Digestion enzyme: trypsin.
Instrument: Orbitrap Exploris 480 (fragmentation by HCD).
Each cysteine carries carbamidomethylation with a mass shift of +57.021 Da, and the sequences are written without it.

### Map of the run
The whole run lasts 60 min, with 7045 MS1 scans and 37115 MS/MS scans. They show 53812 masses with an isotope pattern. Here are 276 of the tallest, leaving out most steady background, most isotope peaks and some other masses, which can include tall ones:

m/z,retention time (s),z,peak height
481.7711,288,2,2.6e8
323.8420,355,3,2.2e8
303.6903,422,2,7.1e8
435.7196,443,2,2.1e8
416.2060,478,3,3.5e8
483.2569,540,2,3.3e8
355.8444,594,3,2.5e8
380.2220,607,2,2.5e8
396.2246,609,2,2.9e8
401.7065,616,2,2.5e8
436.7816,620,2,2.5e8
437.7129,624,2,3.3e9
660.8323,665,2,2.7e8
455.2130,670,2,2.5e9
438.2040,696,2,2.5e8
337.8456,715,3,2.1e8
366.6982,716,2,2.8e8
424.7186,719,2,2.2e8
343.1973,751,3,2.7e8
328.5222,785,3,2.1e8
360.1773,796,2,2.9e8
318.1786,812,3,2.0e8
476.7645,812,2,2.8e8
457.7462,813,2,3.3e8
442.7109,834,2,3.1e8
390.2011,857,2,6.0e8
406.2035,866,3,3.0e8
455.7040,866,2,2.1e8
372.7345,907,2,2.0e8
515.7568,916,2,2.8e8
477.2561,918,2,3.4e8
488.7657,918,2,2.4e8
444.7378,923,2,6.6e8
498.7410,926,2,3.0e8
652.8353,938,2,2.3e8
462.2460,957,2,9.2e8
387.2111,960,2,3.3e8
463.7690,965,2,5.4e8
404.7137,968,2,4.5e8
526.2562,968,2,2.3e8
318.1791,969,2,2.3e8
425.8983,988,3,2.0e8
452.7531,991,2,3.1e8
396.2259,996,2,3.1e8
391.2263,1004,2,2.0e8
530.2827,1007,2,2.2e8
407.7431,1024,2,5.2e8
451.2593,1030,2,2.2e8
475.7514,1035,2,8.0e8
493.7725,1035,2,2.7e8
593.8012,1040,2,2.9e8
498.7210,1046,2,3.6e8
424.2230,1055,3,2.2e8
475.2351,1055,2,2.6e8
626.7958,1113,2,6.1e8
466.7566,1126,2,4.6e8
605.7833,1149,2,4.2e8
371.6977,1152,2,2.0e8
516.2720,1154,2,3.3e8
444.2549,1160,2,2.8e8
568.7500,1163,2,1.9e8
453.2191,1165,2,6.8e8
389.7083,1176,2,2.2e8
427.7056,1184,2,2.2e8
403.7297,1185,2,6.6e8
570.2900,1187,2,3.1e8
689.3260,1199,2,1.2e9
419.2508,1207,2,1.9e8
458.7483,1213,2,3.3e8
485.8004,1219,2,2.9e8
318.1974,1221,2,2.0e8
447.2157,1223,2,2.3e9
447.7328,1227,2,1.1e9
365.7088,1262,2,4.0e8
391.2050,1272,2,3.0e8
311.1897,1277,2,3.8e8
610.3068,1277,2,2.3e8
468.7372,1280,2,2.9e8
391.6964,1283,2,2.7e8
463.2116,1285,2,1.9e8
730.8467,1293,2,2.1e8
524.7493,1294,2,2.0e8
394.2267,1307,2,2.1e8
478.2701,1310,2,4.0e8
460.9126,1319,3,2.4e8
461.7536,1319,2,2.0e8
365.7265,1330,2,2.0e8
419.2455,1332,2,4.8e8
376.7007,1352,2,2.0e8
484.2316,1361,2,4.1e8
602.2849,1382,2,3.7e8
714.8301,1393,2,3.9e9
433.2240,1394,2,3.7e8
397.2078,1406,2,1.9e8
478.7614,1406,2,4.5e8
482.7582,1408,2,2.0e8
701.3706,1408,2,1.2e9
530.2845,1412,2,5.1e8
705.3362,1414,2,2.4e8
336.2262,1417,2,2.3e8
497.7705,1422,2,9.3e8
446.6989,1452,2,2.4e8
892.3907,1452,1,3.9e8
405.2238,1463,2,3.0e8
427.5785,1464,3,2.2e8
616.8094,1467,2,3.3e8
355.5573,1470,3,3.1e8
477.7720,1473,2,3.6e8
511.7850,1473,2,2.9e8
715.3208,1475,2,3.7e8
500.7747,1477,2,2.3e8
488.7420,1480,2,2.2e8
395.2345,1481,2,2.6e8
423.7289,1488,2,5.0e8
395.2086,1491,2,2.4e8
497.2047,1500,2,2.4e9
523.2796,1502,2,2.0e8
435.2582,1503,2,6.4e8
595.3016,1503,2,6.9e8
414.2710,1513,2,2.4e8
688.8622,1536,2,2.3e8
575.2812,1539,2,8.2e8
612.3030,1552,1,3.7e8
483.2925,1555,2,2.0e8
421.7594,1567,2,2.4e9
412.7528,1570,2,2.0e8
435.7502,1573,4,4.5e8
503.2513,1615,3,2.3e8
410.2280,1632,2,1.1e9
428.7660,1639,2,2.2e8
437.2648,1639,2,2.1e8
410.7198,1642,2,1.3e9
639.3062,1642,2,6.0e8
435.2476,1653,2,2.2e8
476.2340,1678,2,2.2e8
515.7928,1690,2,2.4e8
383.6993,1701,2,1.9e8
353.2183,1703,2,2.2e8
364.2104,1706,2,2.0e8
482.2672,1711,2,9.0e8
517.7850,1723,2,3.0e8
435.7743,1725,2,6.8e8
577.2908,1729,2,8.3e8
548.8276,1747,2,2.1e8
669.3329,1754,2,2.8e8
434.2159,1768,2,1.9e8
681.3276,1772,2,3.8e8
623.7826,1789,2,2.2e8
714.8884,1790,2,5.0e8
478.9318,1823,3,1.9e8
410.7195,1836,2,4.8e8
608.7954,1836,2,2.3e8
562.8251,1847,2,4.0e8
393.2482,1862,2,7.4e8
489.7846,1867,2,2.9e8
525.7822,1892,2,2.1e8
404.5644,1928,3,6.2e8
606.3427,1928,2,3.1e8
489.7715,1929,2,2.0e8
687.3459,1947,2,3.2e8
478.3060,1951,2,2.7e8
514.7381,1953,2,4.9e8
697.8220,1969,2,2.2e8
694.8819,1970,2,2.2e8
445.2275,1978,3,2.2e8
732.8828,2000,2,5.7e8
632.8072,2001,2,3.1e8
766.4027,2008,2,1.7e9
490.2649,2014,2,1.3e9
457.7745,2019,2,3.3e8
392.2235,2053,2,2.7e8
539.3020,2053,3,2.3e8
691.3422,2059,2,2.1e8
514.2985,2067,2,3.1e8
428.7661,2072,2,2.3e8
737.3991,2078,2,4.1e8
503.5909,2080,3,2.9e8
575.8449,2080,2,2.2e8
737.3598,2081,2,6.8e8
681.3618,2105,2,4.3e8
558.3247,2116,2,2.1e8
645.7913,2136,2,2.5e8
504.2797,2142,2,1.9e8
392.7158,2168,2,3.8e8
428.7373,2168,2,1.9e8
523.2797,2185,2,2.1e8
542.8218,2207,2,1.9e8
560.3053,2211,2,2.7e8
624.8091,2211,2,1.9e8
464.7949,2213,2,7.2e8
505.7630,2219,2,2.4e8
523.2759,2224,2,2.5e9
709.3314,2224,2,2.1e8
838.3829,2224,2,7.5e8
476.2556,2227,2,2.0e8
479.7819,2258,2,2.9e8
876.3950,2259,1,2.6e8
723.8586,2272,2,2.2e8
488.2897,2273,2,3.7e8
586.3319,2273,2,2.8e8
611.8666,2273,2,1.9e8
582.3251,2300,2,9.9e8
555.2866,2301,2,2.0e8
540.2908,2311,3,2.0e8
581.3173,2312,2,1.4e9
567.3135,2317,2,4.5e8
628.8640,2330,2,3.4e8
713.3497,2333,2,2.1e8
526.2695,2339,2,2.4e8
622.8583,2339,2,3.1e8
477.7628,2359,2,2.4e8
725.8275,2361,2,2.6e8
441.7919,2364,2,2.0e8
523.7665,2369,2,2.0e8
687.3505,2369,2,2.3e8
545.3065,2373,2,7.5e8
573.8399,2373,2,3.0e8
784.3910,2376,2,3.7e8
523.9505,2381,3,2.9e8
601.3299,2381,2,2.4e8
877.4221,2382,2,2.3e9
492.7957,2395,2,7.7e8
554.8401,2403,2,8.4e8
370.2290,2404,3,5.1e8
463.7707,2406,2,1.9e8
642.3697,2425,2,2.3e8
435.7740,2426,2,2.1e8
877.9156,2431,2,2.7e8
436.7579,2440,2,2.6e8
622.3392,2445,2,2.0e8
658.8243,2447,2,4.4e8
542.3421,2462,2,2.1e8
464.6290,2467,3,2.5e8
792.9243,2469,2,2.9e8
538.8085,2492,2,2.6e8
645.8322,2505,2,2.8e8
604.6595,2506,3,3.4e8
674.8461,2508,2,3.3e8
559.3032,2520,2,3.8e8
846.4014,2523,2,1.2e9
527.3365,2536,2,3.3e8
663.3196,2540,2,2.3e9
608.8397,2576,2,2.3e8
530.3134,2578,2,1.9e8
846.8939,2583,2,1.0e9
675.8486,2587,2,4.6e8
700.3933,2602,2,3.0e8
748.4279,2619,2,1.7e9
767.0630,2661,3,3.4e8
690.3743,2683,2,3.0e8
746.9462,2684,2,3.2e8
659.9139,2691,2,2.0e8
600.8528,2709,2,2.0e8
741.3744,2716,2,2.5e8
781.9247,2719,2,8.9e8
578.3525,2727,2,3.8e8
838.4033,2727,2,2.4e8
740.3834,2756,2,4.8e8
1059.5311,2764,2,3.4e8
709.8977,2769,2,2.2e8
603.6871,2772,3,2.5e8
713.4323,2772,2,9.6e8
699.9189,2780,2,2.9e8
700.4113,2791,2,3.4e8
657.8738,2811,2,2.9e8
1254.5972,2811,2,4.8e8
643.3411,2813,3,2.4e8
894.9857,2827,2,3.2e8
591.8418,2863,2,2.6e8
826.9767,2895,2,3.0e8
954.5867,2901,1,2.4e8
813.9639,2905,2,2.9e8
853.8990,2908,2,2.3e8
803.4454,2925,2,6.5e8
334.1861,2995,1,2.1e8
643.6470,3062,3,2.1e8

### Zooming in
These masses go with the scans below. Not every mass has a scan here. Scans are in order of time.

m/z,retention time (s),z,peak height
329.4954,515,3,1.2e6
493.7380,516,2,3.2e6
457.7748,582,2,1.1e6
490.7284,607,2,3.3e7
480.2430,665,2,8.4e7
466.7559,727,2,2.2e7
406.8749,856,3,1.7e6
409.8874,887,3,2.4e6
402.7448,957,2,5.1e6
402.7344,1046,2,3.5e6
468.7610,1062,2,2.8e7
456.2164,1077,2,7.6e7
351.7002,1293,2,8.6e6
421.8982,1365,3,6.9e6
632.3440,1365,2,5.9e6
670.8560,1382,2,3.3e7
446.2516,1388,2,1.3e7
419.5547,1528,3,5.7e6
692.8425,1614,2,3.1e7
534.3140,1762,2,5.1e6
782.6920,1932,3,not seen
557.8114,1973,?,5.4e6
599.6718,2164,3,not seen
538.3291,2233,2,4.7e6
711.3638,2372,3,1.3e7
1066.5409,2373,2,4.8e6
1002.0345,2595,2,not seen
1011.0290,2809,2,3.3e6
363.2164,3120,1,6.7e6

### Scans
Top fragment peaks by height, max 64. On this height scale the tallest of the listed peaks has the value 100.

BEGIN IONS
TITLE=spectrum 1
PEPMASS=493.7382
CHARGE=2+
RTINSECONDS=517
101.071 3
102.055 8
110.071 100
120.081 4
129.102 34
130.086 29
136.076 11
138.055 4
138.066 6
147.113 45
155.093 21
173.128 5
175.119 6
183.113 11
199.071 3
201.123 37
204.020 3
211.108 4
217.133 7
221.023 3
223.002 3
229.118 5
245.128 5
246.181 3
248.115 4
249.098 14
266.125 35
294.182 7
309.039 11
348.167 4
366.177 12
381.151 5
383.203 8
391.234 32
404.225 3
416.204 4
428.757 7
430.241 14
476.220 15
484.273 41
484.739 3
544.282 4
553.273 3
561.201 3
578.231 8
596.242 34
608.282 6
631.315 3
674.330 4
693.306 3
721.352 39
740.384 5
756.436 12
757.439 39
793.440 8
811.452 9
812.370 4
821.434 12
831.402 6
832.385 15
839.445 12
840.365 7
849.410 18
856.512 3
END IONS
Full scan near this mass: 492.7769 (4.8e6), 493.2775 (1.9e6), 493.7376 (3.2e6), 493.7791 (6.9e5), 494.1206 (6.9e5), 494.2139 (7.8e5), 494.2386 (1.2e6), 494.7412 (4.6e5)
Proposed peptide: HQGGSEPFK
How sure: high, 99%
Assignments: imm Q (101.071), imm E (102.055), imm H (110.071), imm F (120.081), y1-H2O (129.102), y1-NH3 (130.086), y1 (147.113), internal PF-CO (217.133), internal PF (245.128), b2-H2O (248.115), b2-NH3 (249.098), b2 (266.125), y2 (294.182), y3 (391.234), y8-H2O(2+) (416.204), b6-H2O (578.231), b6 (596.242), y7 (721.352), a8 (812.370), y8-H2O (831.402), y8-NH3 (832.385), b8 (840.365), y8 (849.410)

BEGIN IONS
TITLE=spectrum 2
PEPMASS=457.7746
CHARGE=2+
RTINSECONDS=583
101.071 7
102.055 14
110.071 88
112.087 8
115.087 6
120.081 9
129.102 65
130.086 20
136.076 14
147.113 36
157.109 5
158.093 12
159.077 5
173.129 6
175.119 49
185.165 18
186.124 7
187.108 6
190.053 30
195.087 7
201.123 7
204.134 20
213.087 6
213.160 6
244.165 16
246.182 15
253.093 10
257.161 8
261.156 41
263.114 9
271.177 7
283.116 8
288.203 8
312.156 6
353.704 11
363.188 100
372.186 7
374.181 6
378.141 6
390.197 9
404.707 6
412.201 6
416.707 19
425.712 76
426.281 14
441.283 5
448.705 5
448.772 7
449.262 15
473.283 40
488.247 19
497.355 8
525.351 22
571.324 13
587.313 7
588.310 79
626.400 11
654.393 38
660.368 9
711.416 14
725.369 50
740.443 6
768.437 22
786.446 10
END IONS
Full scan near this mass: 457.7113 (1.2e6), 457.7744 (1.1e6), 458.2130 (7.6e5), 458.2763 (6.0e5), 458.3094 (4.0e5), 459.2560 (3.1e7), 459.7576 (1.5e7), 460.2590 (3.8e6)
Proposed peptide: RGVIVEGGK
How sure: high, 99%
Assignments: imm E (102.055), imm R-NH3 (112.087), y1-H2O (129.102), y1-NH3 (130.086), y1 (147.113), y2-H2O (186.124), y2-NH3 (187.108), y2 (204.134), y3 (261.156), y4-H2O (372.186), y4 (390.197), b4 (426.281), p-H2O(2+) (448.772), p-NH3(2+) (449.262), a5 (497.355), b5 (525.351), a6 (626.400), b6 (654.393), b7 (711.416), a8 (740.443), b8 (768.437)

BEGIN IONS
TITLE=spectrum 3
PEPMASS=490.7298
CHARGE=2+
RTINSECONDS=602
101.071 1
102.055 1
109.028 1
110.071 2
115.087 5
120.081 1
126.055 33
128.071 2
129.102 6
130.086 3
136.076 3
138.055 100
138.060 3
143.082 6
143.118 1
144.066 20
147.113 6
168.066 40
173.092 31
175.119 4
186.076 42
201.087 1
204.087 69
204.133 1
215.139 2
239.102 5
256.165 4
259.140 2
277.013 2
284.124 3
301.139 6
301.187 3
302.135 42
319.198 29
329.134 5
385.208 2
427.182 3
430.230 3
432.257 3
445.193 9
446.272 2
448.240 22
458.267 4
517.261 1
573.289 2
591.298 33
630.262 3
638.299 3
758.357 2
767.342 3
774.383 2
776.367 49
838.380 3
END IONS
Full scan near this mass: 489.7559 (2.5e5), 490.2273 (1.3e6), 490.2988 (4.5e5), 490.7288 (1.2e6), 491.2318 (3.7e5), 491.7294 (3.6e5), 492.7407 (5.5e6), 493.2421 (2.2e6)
Proposed peptide: AAAEAM(+15.99)AMAK
How sure: low, 45%
Not ruled out: AAAEAMAM(+15.99)AK, very low, 20%
Same sequence; the site is what is uncertain.
Assignments for the leading candidate: imm E (102.055), a2 (115.087), y1-H2O (129.102), y1-NH3 (130.086), b2 (143.082), y1 (147.113), y6 (638.299), y7 (767.342), y8-CH4SO (774.383), y8 (838.380)

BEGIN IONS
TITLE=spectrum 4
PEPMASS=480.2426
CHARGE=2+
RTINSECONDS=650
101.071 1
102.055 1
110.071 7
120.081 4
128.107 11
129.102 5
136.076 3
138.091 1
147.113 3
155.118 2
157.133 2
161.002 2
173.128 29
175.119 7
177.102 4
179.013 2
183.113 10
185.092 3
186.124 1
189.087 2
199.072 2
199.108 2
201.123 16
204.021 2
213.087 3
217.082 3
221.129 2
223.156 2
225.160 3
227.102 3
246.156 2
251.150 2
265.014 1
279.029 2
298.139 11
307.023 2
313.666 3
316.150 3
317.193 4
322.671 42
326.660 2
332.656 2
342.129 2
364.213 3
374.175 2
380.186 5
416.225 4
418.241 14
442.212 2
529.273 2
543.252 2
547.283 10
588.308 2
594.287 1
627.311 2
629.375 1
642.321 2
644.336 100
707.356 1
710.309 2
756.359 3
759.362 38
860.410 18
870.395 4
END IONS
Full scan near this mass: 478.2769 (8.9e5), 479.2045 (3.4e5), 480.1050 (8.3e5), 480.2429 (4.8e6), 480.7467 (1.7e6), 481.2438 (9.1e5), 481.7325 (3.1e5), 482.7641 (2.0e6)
Proposed peptide: VTDPETAAR
How sure: high, 99%
Assignments: imm E (102.055), a2 (173.128), y1 (175.119), b2-H2O (183.113), internal DP-CO (185.092), internal TD-CO (189.087), internal TD-H2O (199.072), internal PE-CO (199.108), b2 (201.123), internal DP (213.087), internal TD (217.082), internal PE (227.102), y2 (246.156), b3-H2O (298.139), y6-H2O(2+) (313.666), b3 (316.150), y3 (317.193), y6(2+) (322.671), internal DPE (342.129), y7(2+) (380.186), y4 (418.241), y5-H2O (529.273), y5 (547.283), y6-NH3 (627.311), y6 (644.336), y7 (759.362), y8 (860.410)

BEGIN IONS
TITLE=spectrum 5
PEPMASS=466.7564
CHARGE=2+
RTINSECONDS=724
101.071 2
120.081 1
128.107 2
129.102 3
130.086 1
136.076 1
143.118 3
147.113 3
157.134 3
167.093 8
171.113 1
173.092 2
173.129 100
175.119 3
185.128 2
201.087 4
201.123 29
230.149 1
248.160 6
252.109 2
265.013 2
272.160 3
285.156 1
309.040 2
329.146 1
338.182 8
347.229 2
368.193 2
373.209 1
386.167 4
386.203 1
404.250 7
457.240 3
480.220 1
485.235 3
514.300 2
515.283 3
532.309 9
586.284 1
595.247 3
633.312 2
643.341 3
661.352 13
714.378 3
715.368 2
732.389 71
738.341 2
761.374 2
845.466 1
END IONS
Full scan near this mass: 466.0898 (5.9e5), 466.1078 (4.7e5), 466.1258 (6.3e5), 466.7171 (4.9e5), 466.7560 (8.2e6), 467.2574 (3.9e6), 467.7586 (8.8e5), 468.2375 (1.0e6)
Proposed peptide: SLAEQGVTK
How sure: high, 99%
Assignments: imm Q (101.071), y1-H2O (129.102), y1-NH3 (130.086), y1 (147.113), internal LA-CO (157.134), internal AE-CO (173.092), a2 (173.129), internal LA (185.128), internal AE (201.087), b2 (201.123), y2-H2O (230.149), y2 (248.160), b3 (272.160), internal QGV (285.156), internal AEQ (329.146), y3 (347.229), internal AEQG (386.167), internal QGVT (386.203), y4 (404.250), y5-H2O (514.300), y5-NH3 (515.283), y5 (532.309), b6 (586.284), y6-H2O (643.341), y6 (661.352), y7-H2O (714.378), y7-NH3 (715.368), y7 (732.389), y8 (845.466)

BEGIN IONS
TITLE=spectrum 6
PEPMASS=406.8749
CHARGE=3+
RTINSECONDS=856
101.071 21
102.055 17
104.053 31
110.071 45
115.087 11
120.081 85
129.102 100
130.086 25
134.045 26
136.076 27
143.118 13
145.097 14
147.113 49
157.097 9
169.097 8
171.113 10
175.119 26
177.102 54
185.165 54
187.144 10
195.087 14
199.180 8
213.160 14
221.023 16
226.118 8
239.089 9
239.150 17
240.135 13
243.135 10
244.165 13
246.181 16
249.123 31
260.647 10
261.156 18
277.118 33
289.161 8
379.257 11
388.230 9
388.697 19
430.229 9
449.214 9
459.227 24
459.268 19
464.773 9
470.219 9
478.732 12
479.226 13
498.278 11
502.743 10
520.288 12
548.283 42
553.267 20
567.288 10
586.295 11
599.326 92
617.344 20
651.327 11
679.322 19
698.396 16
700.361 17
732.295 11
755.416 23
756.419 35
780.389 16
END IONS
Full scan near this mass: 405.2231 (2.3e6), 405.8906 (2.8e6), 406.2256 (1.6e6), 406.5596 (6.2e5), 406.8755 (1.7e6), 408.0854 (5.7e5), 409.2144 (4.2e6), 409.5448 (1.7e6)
Proposed peptide: ITSHDAGYINK
How sure: fairly high, 95%
Assignments: imm H (110.071), y1-H2O (129.102), y1-NH3 (130.086), imm Y (136.076), y1 (147.113), a2 (187.144), y2 (261.156), y8(2+) (459.227), y9(2+) (502.743), y10(2+) (553.267), y7 (780.389)

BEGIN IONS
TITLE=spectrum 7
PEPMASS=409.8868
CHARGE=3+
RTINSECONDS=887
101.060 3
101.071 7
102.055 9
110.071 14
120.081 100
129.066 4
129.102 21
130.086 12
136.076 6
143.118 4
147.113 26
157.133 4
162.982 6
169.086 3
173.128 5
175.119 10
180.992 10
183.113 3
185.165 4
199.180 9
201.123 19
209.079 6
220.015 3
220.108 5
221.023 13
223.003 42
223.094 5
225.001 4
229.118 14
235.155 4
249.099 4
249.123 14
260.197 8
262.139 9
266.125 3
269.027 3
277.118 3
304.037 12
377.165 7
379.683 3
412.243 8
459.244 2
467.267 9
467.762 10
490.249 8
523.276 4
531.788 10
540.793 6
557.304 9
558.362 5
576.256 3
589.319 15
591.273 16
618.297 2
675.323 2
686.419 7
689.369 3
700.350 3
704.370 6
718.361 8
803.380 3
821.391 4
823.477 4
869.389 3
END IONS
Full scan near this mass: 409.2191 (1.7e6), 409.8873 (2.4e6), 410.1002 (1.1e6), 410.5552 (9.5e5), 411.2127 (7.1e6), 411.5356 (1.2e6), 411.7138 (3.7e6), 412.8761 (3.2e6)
Proposed peptide: FEQHQAQVIK
How sure: high, 99%
Assignments: imm Q (101.071), imm E (102.055), imm H (110.071), imm F (120.081), y1-H2O (129.102), y1-NH3 (130.086), y1 (147.113), a2 (249.123), y2 (260.197), b2 (277.118), y7(2+) (412.243), y8-NH3(2+) (467.762), y9-H2O(2+) (531.788), y9(2+) (540.793), y5 (558.362), y6 (686.419), y7 (823.477), b7 (869.389)

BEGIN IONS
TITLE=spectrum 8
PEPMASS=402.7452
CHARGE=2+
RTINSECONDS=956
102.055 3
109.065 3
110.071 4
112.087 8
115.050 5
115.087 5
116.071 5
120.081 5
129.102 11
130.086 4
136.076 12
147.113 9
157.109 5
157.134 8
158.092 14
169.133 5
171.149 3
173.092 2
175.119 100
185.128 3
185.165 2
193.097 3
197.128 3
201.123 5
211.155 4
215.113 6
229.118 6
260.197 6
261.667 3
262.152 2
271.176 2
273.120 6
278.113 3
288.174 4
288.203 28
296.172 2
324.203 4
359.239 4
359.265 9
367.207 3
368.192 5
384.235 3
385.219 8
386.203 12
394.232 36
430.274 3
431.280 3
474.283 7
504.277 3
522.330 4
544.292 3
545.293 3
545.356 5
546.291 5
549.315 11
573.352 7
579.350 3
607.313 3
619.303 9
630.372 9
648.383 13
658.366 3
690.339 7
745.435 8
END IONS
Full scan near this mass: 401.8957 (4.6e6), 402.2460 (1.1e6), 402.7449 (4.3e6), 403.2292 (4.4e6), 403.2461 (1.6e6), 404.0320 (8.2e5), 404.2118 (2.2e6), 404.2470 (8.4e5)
Proposed peptide: RVAFVGR
How sure: fairly high, 95%
Assignments: imm R-NH3 (112.087), imm F (120.081), y1-H2O (157.109), y1-NH3 (158.092), y1 (175.119), y2-NH3 (215.113), p-NH3(2+) (394.232), b4 (474.283), a5 (545.356), y5 (549.315), b5 (573.352), b6 (630.372), y6 (648.383)

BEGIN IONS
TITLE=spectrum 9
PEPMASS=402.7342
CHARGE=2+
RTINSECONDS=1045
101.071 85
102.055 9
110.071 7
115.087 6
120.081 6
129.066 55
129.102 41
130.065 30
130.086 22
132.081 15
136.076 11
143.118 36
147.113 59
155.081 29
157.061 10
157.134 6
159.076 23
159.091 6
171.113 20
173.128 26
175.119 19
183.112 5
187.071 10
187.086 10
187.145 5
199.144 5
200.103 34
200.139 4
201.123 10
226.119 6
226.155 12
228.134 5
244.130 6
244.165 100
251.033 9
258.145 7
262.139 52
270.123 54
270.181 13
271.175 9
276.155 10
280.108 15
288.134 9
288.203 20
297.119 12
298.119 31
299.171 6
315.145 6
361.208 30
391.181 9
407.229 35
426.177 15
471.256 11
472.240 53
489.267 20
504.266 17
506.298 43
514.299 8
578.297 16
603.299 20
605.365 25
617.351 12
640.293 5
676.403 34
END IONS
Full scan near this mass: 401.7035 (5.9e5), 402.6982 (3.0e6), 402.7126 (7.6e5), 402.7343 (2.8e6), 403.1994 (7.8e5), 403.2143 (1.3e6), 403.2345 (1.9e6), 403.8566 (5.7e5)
Proposed peptide: GAAVVYPK
How sure: high, 99%
Assignments: a2 (101.071), b2 (129.066), y1-H2O (129.102), y1-NH3 (130.086), imm Y (136.076), y1 (147.113), b3 (200.103), y2-H2O (226.155), y2 (244.165), internal AVV (270.181), a4 (271.175), b4 (299.171), y3 (407.229), y4-NH3 (489.267), y4 (506.298), y5 (605.365), y6 (676.403)

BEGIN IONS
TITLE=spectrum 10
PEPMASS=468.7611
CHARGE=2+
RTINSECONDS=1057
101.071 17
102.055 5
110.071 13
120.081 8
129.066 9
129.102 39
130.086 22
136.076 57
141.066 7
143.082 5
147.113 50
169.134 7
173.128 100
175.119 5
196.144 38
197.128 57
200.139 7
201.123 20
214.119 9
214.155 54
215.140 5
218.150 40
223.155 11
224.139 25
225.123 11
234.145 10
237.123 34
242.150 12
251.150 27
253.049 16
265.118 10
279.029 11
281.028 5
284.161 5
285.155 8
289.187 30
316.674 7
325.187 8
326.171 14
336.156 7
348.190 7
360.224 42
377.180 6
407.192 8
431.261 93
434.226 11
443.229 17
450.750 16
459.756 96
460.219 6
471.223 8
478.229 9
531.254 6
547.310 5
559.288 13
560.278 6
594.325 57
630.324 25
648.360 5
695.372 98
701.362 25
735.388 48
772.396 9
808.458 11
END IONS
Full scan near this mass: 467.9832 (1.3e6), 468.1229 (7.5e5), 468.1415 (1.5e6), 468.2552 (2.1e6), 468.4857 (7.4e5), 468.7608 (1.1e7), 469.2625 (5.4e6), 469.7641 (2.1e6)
Proposed peptide: QLTYAAAAK
How sure: high, 99%
Assignments: a1 (101.071), y1-H2O (129.102), y1-NH3 (130.086), imm Y (136.076), internal AA (143.082), y1 (147.113), internal LT-H2O (197.128), y2-H2O (200.139), y2-NH3 (201.123), internal AAA (214.119), a2 (214.155), internal LT (215.140), y2 (218.150), b2-H2O (224.139), b2-NH3 (225.123), internal TY-CO (237.123), b2 (242.150), internal TY (265.118), internal AAAA (285.155), y3 (289.187), b3-H2O (325.187), b3-NH3 (326.171), internal TYA (336.156), y7(2+) (348.190), y4 (360.224), internal YAAA (377.180), internal TYAA (407.192), y5 (431.261), p-H2O(2+) (459.756), b5-H2O (559.288), y6 (594.325), b6-H2O (630.324), y7 (695.372), b7-H2O (701.362), b8-H2O (772.396), y8 (808.458)

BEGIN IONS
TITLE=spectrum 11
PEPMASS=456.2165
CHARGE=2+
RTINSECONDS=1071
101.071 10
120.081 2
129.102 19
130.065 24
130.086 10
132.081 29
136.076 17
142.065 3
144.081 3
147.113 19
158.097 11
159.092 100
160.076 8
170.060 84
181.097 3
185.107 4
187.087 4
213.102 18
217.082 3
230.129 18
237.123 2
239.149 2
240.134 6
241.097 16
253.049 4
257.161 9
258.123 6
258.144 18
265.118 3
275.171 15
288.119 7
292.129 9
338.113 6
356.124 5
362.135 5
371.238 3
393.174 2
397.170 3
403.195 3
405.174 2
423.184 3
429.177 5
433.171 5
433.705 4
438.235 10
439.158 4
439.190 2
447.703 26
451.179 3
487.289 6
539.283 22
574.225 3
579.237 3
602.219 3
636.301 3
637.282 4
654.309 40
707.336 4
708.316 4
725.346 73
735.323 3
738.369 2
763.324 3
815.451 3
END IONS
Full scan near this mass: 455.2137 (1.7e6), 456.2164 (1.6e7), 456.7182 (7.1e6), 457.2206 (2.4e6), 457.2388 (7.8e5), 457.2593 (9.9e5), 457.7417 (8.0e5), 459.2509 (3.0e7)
Proposed peptide: WADTYQK
How sure: high, 99%
Assignments: imm Q (101.071), y1-H2O (129.102), y1-NH3 (130.086), imm Y (136.076), y1 (147.113), imm W (159.092), internal DT (217.082), a2 (230.129), internal TY-CO (237.123), y2-H2O (257.161), b2 (258.123), y2-NH3 (258.144), internal TY (265.118), y2 (275.171), internal ADT (288.119), internal YQ (292.129), internal TYQ (393.174), y3 (438.235), p-NH3(2+) (447.703), internal ADTY (451.179), y4 (539.283), y5-H2O (636.301), y5-NH3 (637.282), y5 (654.309), y6-H2O (707.336), y6-NH3 (708.316), y6 (725.346)

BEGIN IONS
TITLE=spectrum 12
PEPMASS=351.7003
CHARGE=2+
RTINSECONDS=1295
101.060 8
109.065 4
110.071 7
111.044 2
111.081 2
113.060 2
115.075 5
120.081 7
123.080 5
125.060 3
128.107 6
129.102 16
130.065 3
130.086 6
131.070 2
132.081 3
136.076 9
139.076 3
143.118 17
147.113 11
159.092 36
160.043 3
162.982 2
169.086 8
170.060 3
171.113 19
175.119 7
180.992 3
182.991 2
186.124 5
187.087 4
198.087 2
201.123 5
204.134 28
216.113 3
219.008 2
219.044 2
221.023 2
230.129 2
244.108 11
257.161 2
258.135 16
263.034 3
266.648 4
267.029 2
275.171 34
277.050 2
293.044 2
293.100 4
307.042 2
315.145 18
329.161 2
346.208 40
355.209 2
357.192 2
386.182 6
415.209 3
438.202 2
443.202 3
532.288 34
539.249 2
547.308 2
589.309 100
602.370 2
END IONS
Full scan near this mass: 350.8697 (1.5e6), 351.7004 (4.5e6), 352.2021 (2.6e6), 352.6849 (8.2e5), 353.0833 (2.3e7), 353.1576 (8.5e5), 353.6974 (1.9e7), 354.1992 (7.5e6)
Proposed peptide: LGWAAGK
How sure: high, 99%
Assignments: y1-H2O (129.102), y1-NH3 (130.086), a2 (143.118), y1 (147.113), imm W (159.092), b2 (171.113), y2-H2O (186.124), y2 (204.134), internal GW-CO (216.113), internal GW (244.108), y3-H2O (257.161), y5-NH3(2+) (258.135), y5(2+) (266.648), y3 (275.171), internal GWA (315.145), internal WAA (329.161), y4 (346.208), b3 (357.192), internal GWAA (386.182), y5 (532.288), y6 (589.309)

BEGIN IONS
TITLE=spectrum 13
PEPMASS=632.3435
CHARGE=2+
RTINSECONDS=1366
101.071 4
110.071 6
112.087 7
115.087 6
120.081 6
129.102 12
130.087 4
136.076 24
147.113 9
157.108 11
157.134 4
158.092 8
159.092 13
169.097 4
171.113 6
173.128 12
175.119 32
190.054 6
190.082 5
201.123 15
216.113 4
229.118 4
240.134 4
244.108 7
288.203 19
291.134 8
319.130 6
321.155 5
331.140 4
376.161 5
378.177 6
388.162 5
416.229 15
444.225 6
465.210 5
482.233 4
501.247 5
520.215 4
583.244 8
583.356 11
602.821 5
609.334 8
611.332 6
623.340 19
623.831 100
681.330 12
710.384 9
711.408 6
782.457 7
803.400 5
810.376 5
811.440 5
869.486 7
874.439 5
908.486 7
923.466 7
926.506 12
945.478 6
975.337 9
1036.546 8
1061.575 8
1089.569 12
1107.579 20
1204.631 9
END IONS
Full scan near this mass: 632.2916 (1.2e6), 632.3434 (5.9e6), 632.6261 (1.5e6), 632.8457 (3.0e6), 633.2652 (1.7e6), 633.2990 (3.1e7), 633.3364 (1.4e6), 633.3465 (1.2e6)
Proposed peptide: RAILEQASGYR
How sure: high, 99%
Assignments: imm Q (101.071), imm R-NH3 (112.087), imm Y (136.076), y1-H2O (157.108), y1-NH3 (158.092), y1 (175.119), y2-NH3 (321.155), y3-NH3 (378.177), y4-NH3 (465.210), y4 (482.233), b5 (583.356), p-H2O(2+) (623.340), p-NH3(2+) (623.831), y6 (681.330), b6 (711.408), b7 (782.457), y7 (810.376), b8 (869.486), b9-H2O (908.486), y8 (923.466), b9 (926.506), y9 (1036.546), a10 (1061.575), b10 (1089.569), y10 (1107.579)

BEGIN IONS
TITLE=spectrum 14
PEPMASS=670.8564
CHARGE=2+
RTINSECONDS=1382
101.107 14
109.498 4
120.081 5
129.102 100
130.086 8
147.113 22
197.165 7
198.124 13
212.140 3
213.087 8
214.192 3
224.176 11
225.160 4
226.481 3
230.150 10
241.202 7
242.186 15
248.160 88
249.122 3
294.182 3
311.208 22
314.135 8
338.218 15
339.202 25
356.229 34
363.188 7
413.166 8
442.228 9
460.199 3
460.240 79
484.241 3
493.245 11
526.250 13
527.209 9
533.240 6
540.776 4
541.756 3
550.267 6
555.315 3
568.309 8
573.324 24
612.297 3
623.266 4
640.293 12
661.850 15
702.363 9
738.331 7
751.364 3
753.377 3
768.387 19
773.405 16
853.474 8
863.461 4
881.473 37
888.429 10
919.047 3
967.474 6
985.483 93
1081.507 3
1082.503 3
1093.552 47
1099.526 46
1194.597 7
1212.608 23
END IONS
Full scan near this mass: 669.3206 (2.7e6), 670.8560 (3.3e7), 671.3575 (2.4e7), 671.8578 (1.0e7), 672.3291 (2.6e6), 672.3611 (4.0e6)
Proposed peptide: KLNPDAELPDTK
How sure: high, 99%
Assignments: a1 (101.107), y1-H2O (129.102), y1-NH3 (130.086), y1 (147.113), internal PD (213.087), a2 (214.192), b2-H2O (224.176), b2-NH3 (225.160), y2-H2O (230.150), b2 (242.186), y2 (248.160), internal PDT (314.135), b3-H2O (338.218), b3-NH3 (339.202), b3 (356.229), y3 (363.188), internal PDAE (413.166), y4-H2O (442.228), y4 (460.240), y9-H2O(2+) (484.241), y9(2+) (493.245), internal PDAEL (526.250), y10-NH3(2+) (541.756), y10(2+) (550.267), y5-H2O (555.315), b5 (568.309), y5 (573.324), p-H2O(2+) (661.850), y6 (702.363), b7-NH3 (751.364), b7 (768.387), y7 (773.405), a8 (853.474), b8-H2O (863.461), b8 (881.473), y8 (888.429), y9-H2O (967.474), y9 (985.483), y10-H2O (1081.507), y10-NH3 (1082.503), b10 (1093.552), y10 (1099.526), b11 (1194.597), y11 (1212.608)

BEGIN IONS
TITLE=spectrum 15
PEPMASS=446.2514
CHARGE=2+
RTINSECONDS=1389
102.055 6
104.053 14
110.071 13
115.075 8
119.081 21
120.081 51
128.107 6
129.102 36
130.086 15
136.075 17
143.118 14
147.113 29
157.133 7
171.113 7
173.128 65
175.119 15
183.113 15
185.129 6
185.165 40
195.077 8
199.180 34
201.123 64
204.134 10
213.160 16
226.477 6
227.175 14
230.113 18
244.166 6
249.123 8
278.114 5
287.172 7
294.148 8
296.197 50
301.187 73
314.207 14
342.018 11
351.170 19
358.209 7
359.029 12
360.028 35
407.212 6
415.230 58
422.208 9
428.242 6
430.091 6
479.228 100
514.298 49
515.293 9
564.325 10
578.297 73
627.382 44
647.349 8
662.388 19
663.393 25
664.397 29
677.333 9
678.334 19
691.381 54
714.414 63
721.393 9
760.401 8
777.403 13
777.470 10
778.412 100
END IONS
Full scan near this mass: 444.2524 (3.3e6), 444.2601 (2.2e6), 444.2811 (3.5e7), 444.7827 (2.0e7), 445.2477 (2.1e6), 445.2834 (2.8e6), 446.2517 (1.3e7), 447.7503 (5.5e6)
Proposed peptide: ISLVGAGM(+15.99)K
How sure: high, 99%
Assignments: imm M (104.053), y1-H2O (129.102), y1-NH3 (130.086), y1 (147.113), a2 (173.128), b2-H2O (183.113), internal LV-CO (185.165), b2 (201.123), internal LV (213.160), y3-CH4SO (287.172), y2 (294.148), b3-H2O (296.197), b3 (314.207), y3 (351.170), y4-CH4SO (358.209), y5-CH4SO (415.230), y4 (422.208), y5 (479.228), y6-CH4SO (514.298), y6 (578.297), y7-CH4SO (627.382), y7 (691.381), y8-CH4SO (714.414), y8-H2O (760.401), y8 (778.412)

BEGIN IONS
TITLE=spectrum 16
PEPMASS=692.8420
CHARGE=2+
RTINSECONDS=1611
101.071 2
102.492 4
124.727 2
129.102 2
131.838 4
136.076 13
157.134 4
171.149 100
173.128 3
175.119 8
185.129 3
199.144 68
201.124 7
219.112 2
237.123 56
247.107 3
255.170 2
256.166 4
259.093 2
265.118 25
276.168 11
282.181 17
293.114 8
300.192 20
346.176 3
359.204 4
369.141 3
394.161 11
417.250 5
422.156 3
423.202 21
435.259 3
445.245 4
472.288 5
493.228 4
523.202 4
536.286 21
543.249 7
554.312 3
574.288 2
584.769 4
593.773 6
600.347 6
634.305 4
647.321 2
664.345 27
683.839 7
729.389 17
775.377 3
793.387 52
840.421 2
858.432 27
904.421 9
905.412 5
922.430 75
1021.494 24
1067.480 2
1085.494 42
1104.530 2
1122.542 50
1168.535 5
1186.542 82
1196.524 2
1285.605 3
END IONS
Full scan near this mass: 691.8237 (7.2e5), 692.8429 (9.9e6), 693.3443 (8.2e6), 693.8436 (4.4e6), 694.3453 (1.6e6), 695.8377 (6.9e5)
Proposed peptide: VVTYEEQIM(+15.99)TR
How sure: high, 99%
Assignments: imm Q (101.071), imm Y (136.076), a2 (171.149), internal VT-CO (173.128), y1 (175.119), b2 (199.144), internal VT (201.124), internal TY-CO (237.123), internal TY-H2O (247.107), internal EE (259.093), internal TY (265.118), y2 (276.168), b3-H2O (282.181), internal YE (293.114), b3 (300.192), y3-CH4SO (359.204), internal TYE (394.161), internal YEE (422.156), y3 (423.202), b4-H2O (445.245), y4-CH4SO (472.288), internal VTYE (493.228), internal TYEE (523.202), y4 (536.286), y8(2+) (543.249), b5-H2O (574.288), y9-H2O(2+) (584.769), y9(2+) (593.773), y5-CH4SO (600.347), y10-H2O(2+) (634.305), y5-NH3 (647.321), y5 (664.345), p-H2O(2+) (683.839), y6-CH4SO (729.389), y6-H2O (775.377), y6 (793.387), y7-CH4SO (858.432), y7-H2O (904.421), y7-NH3 (905.412), y7 (922.430), y8-CH4SO (1021.494), y8-H2O (1067.480), y8 (1085.494), y9-CH4SO (1122.542), y9-H2O (1168.535), y9 (1186.542), y10 (1285.605)

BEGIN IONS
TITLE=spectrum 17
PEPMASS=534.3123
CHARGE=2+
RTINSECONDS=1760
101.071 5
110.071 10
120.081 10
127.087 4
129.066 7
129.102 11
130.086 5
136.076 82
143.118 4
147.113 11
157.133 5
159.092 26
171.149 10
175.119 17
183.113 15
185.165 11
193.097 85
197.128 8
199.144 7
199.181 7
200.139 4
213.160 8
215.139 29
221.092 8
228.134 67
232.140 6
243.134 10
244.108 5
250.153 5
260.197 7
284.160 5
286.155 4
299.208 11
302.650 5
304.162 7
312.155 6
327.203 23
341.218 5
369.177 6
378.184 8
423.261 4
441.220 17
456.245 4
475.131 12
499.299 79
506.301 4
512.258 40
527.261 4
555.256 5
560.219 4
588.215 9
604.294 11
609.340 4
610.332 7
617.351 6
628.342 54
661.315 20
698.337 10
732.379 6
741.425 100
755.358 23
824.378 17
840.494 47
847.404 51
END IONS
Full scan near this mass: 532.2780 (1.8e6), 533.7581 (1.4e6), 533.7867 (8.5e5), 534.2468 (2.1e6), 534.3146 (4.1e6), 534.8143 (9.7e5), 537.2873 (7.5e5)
Proposed peptide: GAVVIEPAVGR
How sure: high, 99%
Assignments: a2 (101.071), b2 (129.066), y1 (175.119), a3 (200.139), b3 (228.134), y2 (232.140), y5(2+) (250.153), a4 (299.208), b4 (327.203), y5 (499.299), y6-H2O (610.332), y6 (628.342), y7 (741.425), y8 (840.494)

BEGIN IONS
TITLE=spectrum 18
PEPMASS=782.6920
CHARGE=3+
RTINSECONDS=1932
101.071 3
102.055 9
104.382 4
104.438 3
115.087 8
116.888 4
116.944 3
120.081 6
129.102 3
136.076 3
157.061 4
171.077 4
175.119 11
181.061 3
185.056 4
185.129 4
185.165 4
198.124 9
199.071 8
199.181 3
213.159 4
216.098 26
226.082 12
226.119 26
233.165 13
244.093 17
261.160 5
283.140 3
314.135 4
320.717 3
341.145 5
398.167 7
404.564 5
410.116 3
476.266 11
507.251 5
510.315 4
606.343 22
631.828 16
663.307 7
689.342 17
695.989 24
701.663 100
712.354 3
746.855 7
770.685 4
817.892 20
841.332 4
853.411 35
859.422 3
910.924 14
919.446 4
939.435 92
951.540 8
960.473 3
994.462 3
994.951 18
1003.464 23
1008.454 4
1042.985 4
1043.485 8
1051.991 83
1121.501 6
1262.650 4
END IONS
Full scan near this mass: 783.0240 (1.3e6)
Proposed peptide: NEPQGDAAADDSYENELPVRR
How sure: high, 99%
Assignments: imm Q (101.071), imm E (102.055), imm Y (136.076), y1 (175.119), internal PQ-CO (198.124), a2 (216.098), b2-H2O (226.082), internal PQ (226.119), b2 (244.093), internal PQG (283.140), y5(2+) (320.717), b3 (341.145), internal PQGD (398.167), y4-NH3 (510.315), y10(2+) (631.828), y11(2+) (689.342), y19(3+) (701.663), y12(2+) (746.855), y14(2+) (817.892), y15(2+) (853.411), y16(2+) (910.924), y17(2+) (939.435), y18-H2O(2+) (994.462), y18-NH3(2+) (994.951), y18(2+) (1003.464), y19-H2O(2+) (1042.985), y19-NH3(2+) (1043.485), y19(2+) (1051.991), y10 (1262.650)

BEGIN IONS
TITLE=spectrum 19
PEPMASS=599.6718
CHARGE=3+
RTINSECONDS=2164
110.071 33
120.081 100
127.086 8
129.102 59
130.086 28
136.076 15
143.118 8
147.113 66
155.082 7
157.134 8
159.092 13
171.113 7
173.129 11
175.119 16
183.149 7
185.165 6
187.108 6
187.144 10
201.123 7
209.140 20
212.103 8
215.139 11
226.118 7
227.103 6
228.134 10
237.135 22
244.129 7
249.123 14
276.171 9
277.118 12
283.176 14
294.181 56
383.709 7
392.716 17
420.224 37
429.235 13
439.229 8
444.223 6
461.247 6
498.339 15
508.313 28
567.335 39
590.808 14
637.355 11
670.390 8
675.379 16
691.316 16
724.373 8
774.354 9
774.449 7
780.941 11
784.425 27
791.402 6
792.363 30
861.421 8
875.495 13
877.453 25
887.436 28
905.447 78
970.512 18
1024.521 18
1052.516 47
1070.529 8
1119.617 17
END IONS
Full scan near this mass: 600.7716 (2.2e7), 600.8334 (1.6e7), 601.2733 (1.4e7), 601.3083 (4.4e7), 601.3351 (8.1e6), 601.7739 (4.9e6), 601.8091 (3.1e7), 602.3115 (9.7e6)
Proposed peptide: HVVVDKPFTVTLSQAR
How sure: fairly high, 90%
Assignments: imm H (110.071), imm F (120.081), y1 (175.119), a2 (209.140), b2 (237.135), y4-NH3 (444.223), y4 (461.247), y6 (675.379), y7 (774.449), y14(2+) (780.941), y8 (875.495), y10 (1119.617)

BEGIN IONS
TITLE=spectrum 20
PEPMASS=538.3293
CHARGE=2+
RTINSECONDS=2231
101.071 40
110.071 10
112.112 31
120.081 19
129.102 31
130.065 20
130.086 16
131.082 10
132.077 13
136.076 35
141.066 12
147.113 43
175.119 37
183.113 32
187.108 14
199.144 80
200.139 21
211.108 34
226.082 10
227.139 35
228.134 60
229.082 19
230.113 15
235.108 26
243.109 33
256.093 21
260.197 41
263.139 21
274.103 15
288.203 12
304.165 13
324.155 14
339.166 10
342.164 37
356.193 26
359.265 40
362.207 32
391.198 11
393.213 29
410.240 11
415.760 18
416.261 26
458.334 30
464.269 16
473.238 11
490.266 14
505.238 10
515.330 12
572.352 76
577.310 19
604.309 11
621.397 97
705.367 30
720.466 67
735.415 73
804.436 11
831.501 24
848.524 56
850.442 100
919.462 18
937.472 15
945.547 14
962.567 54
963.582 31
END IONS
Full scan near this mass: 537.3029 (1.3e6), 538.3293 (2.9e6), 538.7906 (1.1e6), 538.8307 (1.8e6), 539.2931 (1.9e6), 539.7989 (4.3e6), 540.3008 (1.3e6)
Proposed peptide: INQVYVVLK
How sure: high, 99%
Assignments: imm Q (101.071), y1-H2O (129.102), y1-NH3 (130.086), imm Y (136.076), y1 (147.113), a2 (200.139), b2-NH3 (211.108), b2 (228.134), y2 (260.197), b3-NH3 (339.166), b3 (356.193), y3 (359.265), internal VYV (362.207), internal QVY (391.198), y4 (458.334), internal QVYV (490.266), internal NQVY (505.238), y5 (621.397), y6 (720.466), y7-NH3 (831.501), y7 (848.524), y8-NH3 (945.547), y8 (962.567)

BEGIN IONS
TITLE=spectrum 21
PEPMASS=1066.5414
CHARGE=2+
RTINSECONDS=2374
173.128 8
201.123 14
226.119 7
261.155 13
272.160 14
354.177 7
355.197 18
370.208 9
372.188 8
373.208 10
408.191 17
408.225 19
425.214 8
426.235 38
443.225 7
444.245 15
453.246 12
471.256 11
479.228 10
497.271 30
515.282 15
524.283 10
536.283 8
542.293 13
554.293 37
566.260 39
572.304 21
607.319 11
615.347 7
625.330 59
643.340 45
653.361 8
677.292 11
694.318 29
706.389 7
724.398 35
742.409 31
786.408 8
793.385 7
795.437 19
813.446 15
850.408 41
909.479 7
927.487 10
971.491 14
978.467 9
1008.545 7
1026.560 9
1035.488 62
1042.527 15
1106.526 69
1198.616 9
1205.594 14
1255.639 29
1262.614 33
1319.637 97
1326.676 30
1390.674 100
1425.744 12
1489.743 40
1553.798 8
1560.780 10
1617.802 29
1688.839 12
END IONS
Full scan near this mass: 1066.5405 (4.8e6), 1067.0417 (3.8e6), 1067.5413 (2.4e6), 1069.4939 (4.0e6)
Proposed peptide: SLATAAGAVAGGVAGQGVQSAM(+15.99)NK
How sure: high, 99%
Assignments: a2 (173.128), b2 (201.123), y2 (261.155), b3 (272.160), b4-H2O (355.197), internal GVQS (372.188), b4 (373.208), y3 (408.191), b5-H2O (426.235), b5 (444.245), y4 (479.228), b6-H2O (497.271), b6 (515.282), b7-H2O (554.293), y5 (566.260), b7 (572.304), a8 (615.347), b8-H2O (625.330), b8 (643.340), y6-NH3 (677.292), y6 (694.318), b9-H2O (724.398), b9 (742.409), y8-CH4SO (786.408), y7 (793.385), b10-H2O (795.437), b10 (813.446), y8 (850.408), b12-H2O (909.479), b12 (927.487), y10-CH4SO (971.491), y9 (978.467), b13-H2O (1008.545), b13 (1026.560), y10 (1035.488), y11-CH4SO (1042.527), y11 (1106.526), y13-CH4SO (1198.616), y12 (1205.594), y14-CH4SO (1255.639), y13 (1262.614), y14 (1319.637), y15-CH4SO (1326.676), y15 (1390.674), y16-CH4SO (1425.744), y16 (1489.743), y18-CH4SO (1553.798), y17 (1560.780), y18 (1617.802), y19 (1688.839)

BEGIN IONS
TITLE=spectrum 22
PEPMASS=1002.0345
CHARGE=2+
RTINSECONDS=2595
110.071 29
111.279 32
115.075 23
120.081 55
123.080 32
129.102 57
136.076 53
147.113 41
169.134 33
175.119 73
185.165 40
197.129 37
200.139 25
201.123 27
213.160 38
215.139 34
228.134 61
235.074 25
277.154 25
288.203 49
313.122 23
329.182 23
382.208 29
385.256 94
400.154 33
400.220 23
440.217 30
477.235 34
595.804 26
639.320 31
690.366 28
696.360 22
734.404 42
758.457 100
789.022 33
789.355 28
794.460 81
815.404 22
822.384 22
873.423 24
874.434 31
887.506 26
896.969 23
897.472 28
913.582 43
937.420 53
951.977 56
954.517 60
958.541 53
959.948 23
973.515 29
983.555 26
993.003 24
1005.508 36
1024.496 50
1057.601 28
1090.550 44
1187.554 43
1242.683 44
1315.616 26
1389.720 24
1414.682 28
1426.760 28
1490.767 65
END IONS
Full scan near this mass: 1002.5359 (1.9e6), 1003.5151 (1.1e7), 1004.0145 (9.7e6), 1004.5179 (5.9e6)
Proposed peptide: VQTAITM(+15.99)GQVAEPYIPLR
How sure: low, 50%
Not ruled out: VQTAITM(+15.99)GQVAEPYLPLR, low, 50%
The sequence fits with Ile and with Leu.
Assignments for the leading candidate: imm Y (136.076), y1 (175.119), a2 (200.139), b2 (228.134), y2 (288.203), b3 (329.182), b4-H2O (382.208), y3 (385.256), b4 (400.220), y6 (758.457), y7 (887.506), y8 (958.541), y9 (1057.601), y11 (1242.683), y12 (1389.720), y13 (1490.767)

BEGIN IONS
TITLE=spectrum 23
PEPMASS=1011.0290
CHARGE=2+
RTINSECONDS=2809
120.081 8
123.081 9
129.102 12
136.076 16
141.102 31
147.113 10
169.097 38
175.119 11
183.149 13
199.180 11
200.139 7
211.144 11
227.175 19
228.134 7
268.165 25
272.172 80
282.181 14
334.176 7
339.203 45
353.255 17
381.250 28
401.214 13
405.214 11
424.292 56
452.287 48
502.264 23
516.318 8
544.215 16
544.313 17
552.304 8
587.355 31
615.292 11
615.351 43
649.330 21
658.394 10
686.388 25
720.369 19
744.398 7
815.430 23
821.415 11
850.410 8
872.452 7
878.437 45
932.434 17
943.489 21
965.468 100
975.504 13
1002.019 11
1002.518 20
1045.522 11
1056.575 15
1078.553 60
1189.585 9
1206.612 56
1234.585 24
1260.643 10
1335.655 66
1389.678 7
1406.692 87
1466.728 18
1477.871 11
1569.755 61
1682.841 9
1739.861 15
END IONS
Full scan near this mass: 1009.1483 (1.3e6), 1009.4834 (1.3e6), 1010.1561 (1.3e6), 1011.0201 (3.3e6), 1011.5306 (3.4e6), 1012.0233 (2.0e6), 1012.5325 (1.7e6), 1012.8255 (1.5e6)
Proposed peptide: APLGLYAEQLSGTAFTEPR
How sure: fairly high, 90%
Assignments: imm F (120.081), imm Y (136.076), a2 (141.102), b2 (169.097), y1 (175.119), internal PL-CO (183.149), internal PL (211.144), internal PLG (268.165), y2 (272.172), b3 (282.181), internal GLY (334.176), b4 (339.203), internal PLGL (381.250), y3 (401.214), internal GLYA (405.214), a5 (424.292), b5 (452.287), y4 (502.264), internal PLGLY (544.313), a6 (587.355), b6 (615.351), y5 (649.330), a7 (658.394), b7 (686.388), y6 (720.369), b8 (815.430), y7 (821.415), y8 (878.437), b9 (943.489), y9 (965.468), y18(2+) (975.504), p-H2O(2+) (1002.019), p-H2O(2+) 13C (1002.518), b10 (1056.575), y10 (1078.553), y11-NH3 (1189.585), y11 (1206.612), y12 (1335.655), y13 (1406.692), y14 (1569.755), y15 (1682.841), y16 (1739.861)

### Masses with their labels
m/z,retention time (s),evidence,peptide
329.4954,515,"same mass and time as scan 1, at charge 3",HQGGSEPFK
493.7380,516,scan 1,HQGGSEPFK
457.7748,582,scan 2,RGVIVEGGK
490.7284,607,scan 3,AAAEAM(+15.99)AMAK (only a guess)
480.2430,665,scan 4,VTDPETAAR
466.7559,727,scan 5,SLAEQGVTK
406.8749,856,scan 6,ITSHDAGYINK
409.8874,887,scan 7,FEQHQAQVIK
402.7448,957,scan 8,RVAFVGR
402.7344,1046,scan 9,GAAVVYPK
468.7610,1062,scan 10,QLTYAAAAK
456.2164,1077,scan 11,WADTYQK
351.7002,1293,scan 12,LGWAAGK
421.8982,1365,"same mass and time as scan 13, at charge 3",RAILEQASGYR
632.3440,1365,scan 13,RAILEQASGYR
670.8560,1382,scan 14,KLNPDAELPDTK
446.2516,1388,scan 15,ISLVGAGM(+15.99)K
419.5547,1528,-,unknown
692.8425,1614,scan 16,VVTYEEQIM(+15.99)TR
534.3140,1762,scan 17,GAVVIEPAVGR
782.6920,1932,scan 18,NEPQGDAAADDSYENELPVRR
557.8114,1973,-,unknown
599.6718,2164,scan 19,HVVVDKPFTVTLSQAR
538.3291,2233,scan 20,INQVYVVLK
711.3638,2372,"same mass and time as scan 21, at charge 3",SLATAAGAVAGGVAGQGVQSAM(+15.99)NK
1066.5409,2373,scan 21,SLATAAGAVAGGVAGQGVQSAM(+15.99)NK
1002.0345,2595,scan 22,VQTAITM(+15.99)GQVAEPYIPLR (I or L uncertain)
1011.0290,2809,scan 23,APLGLYAEQLSGTAFTEPR
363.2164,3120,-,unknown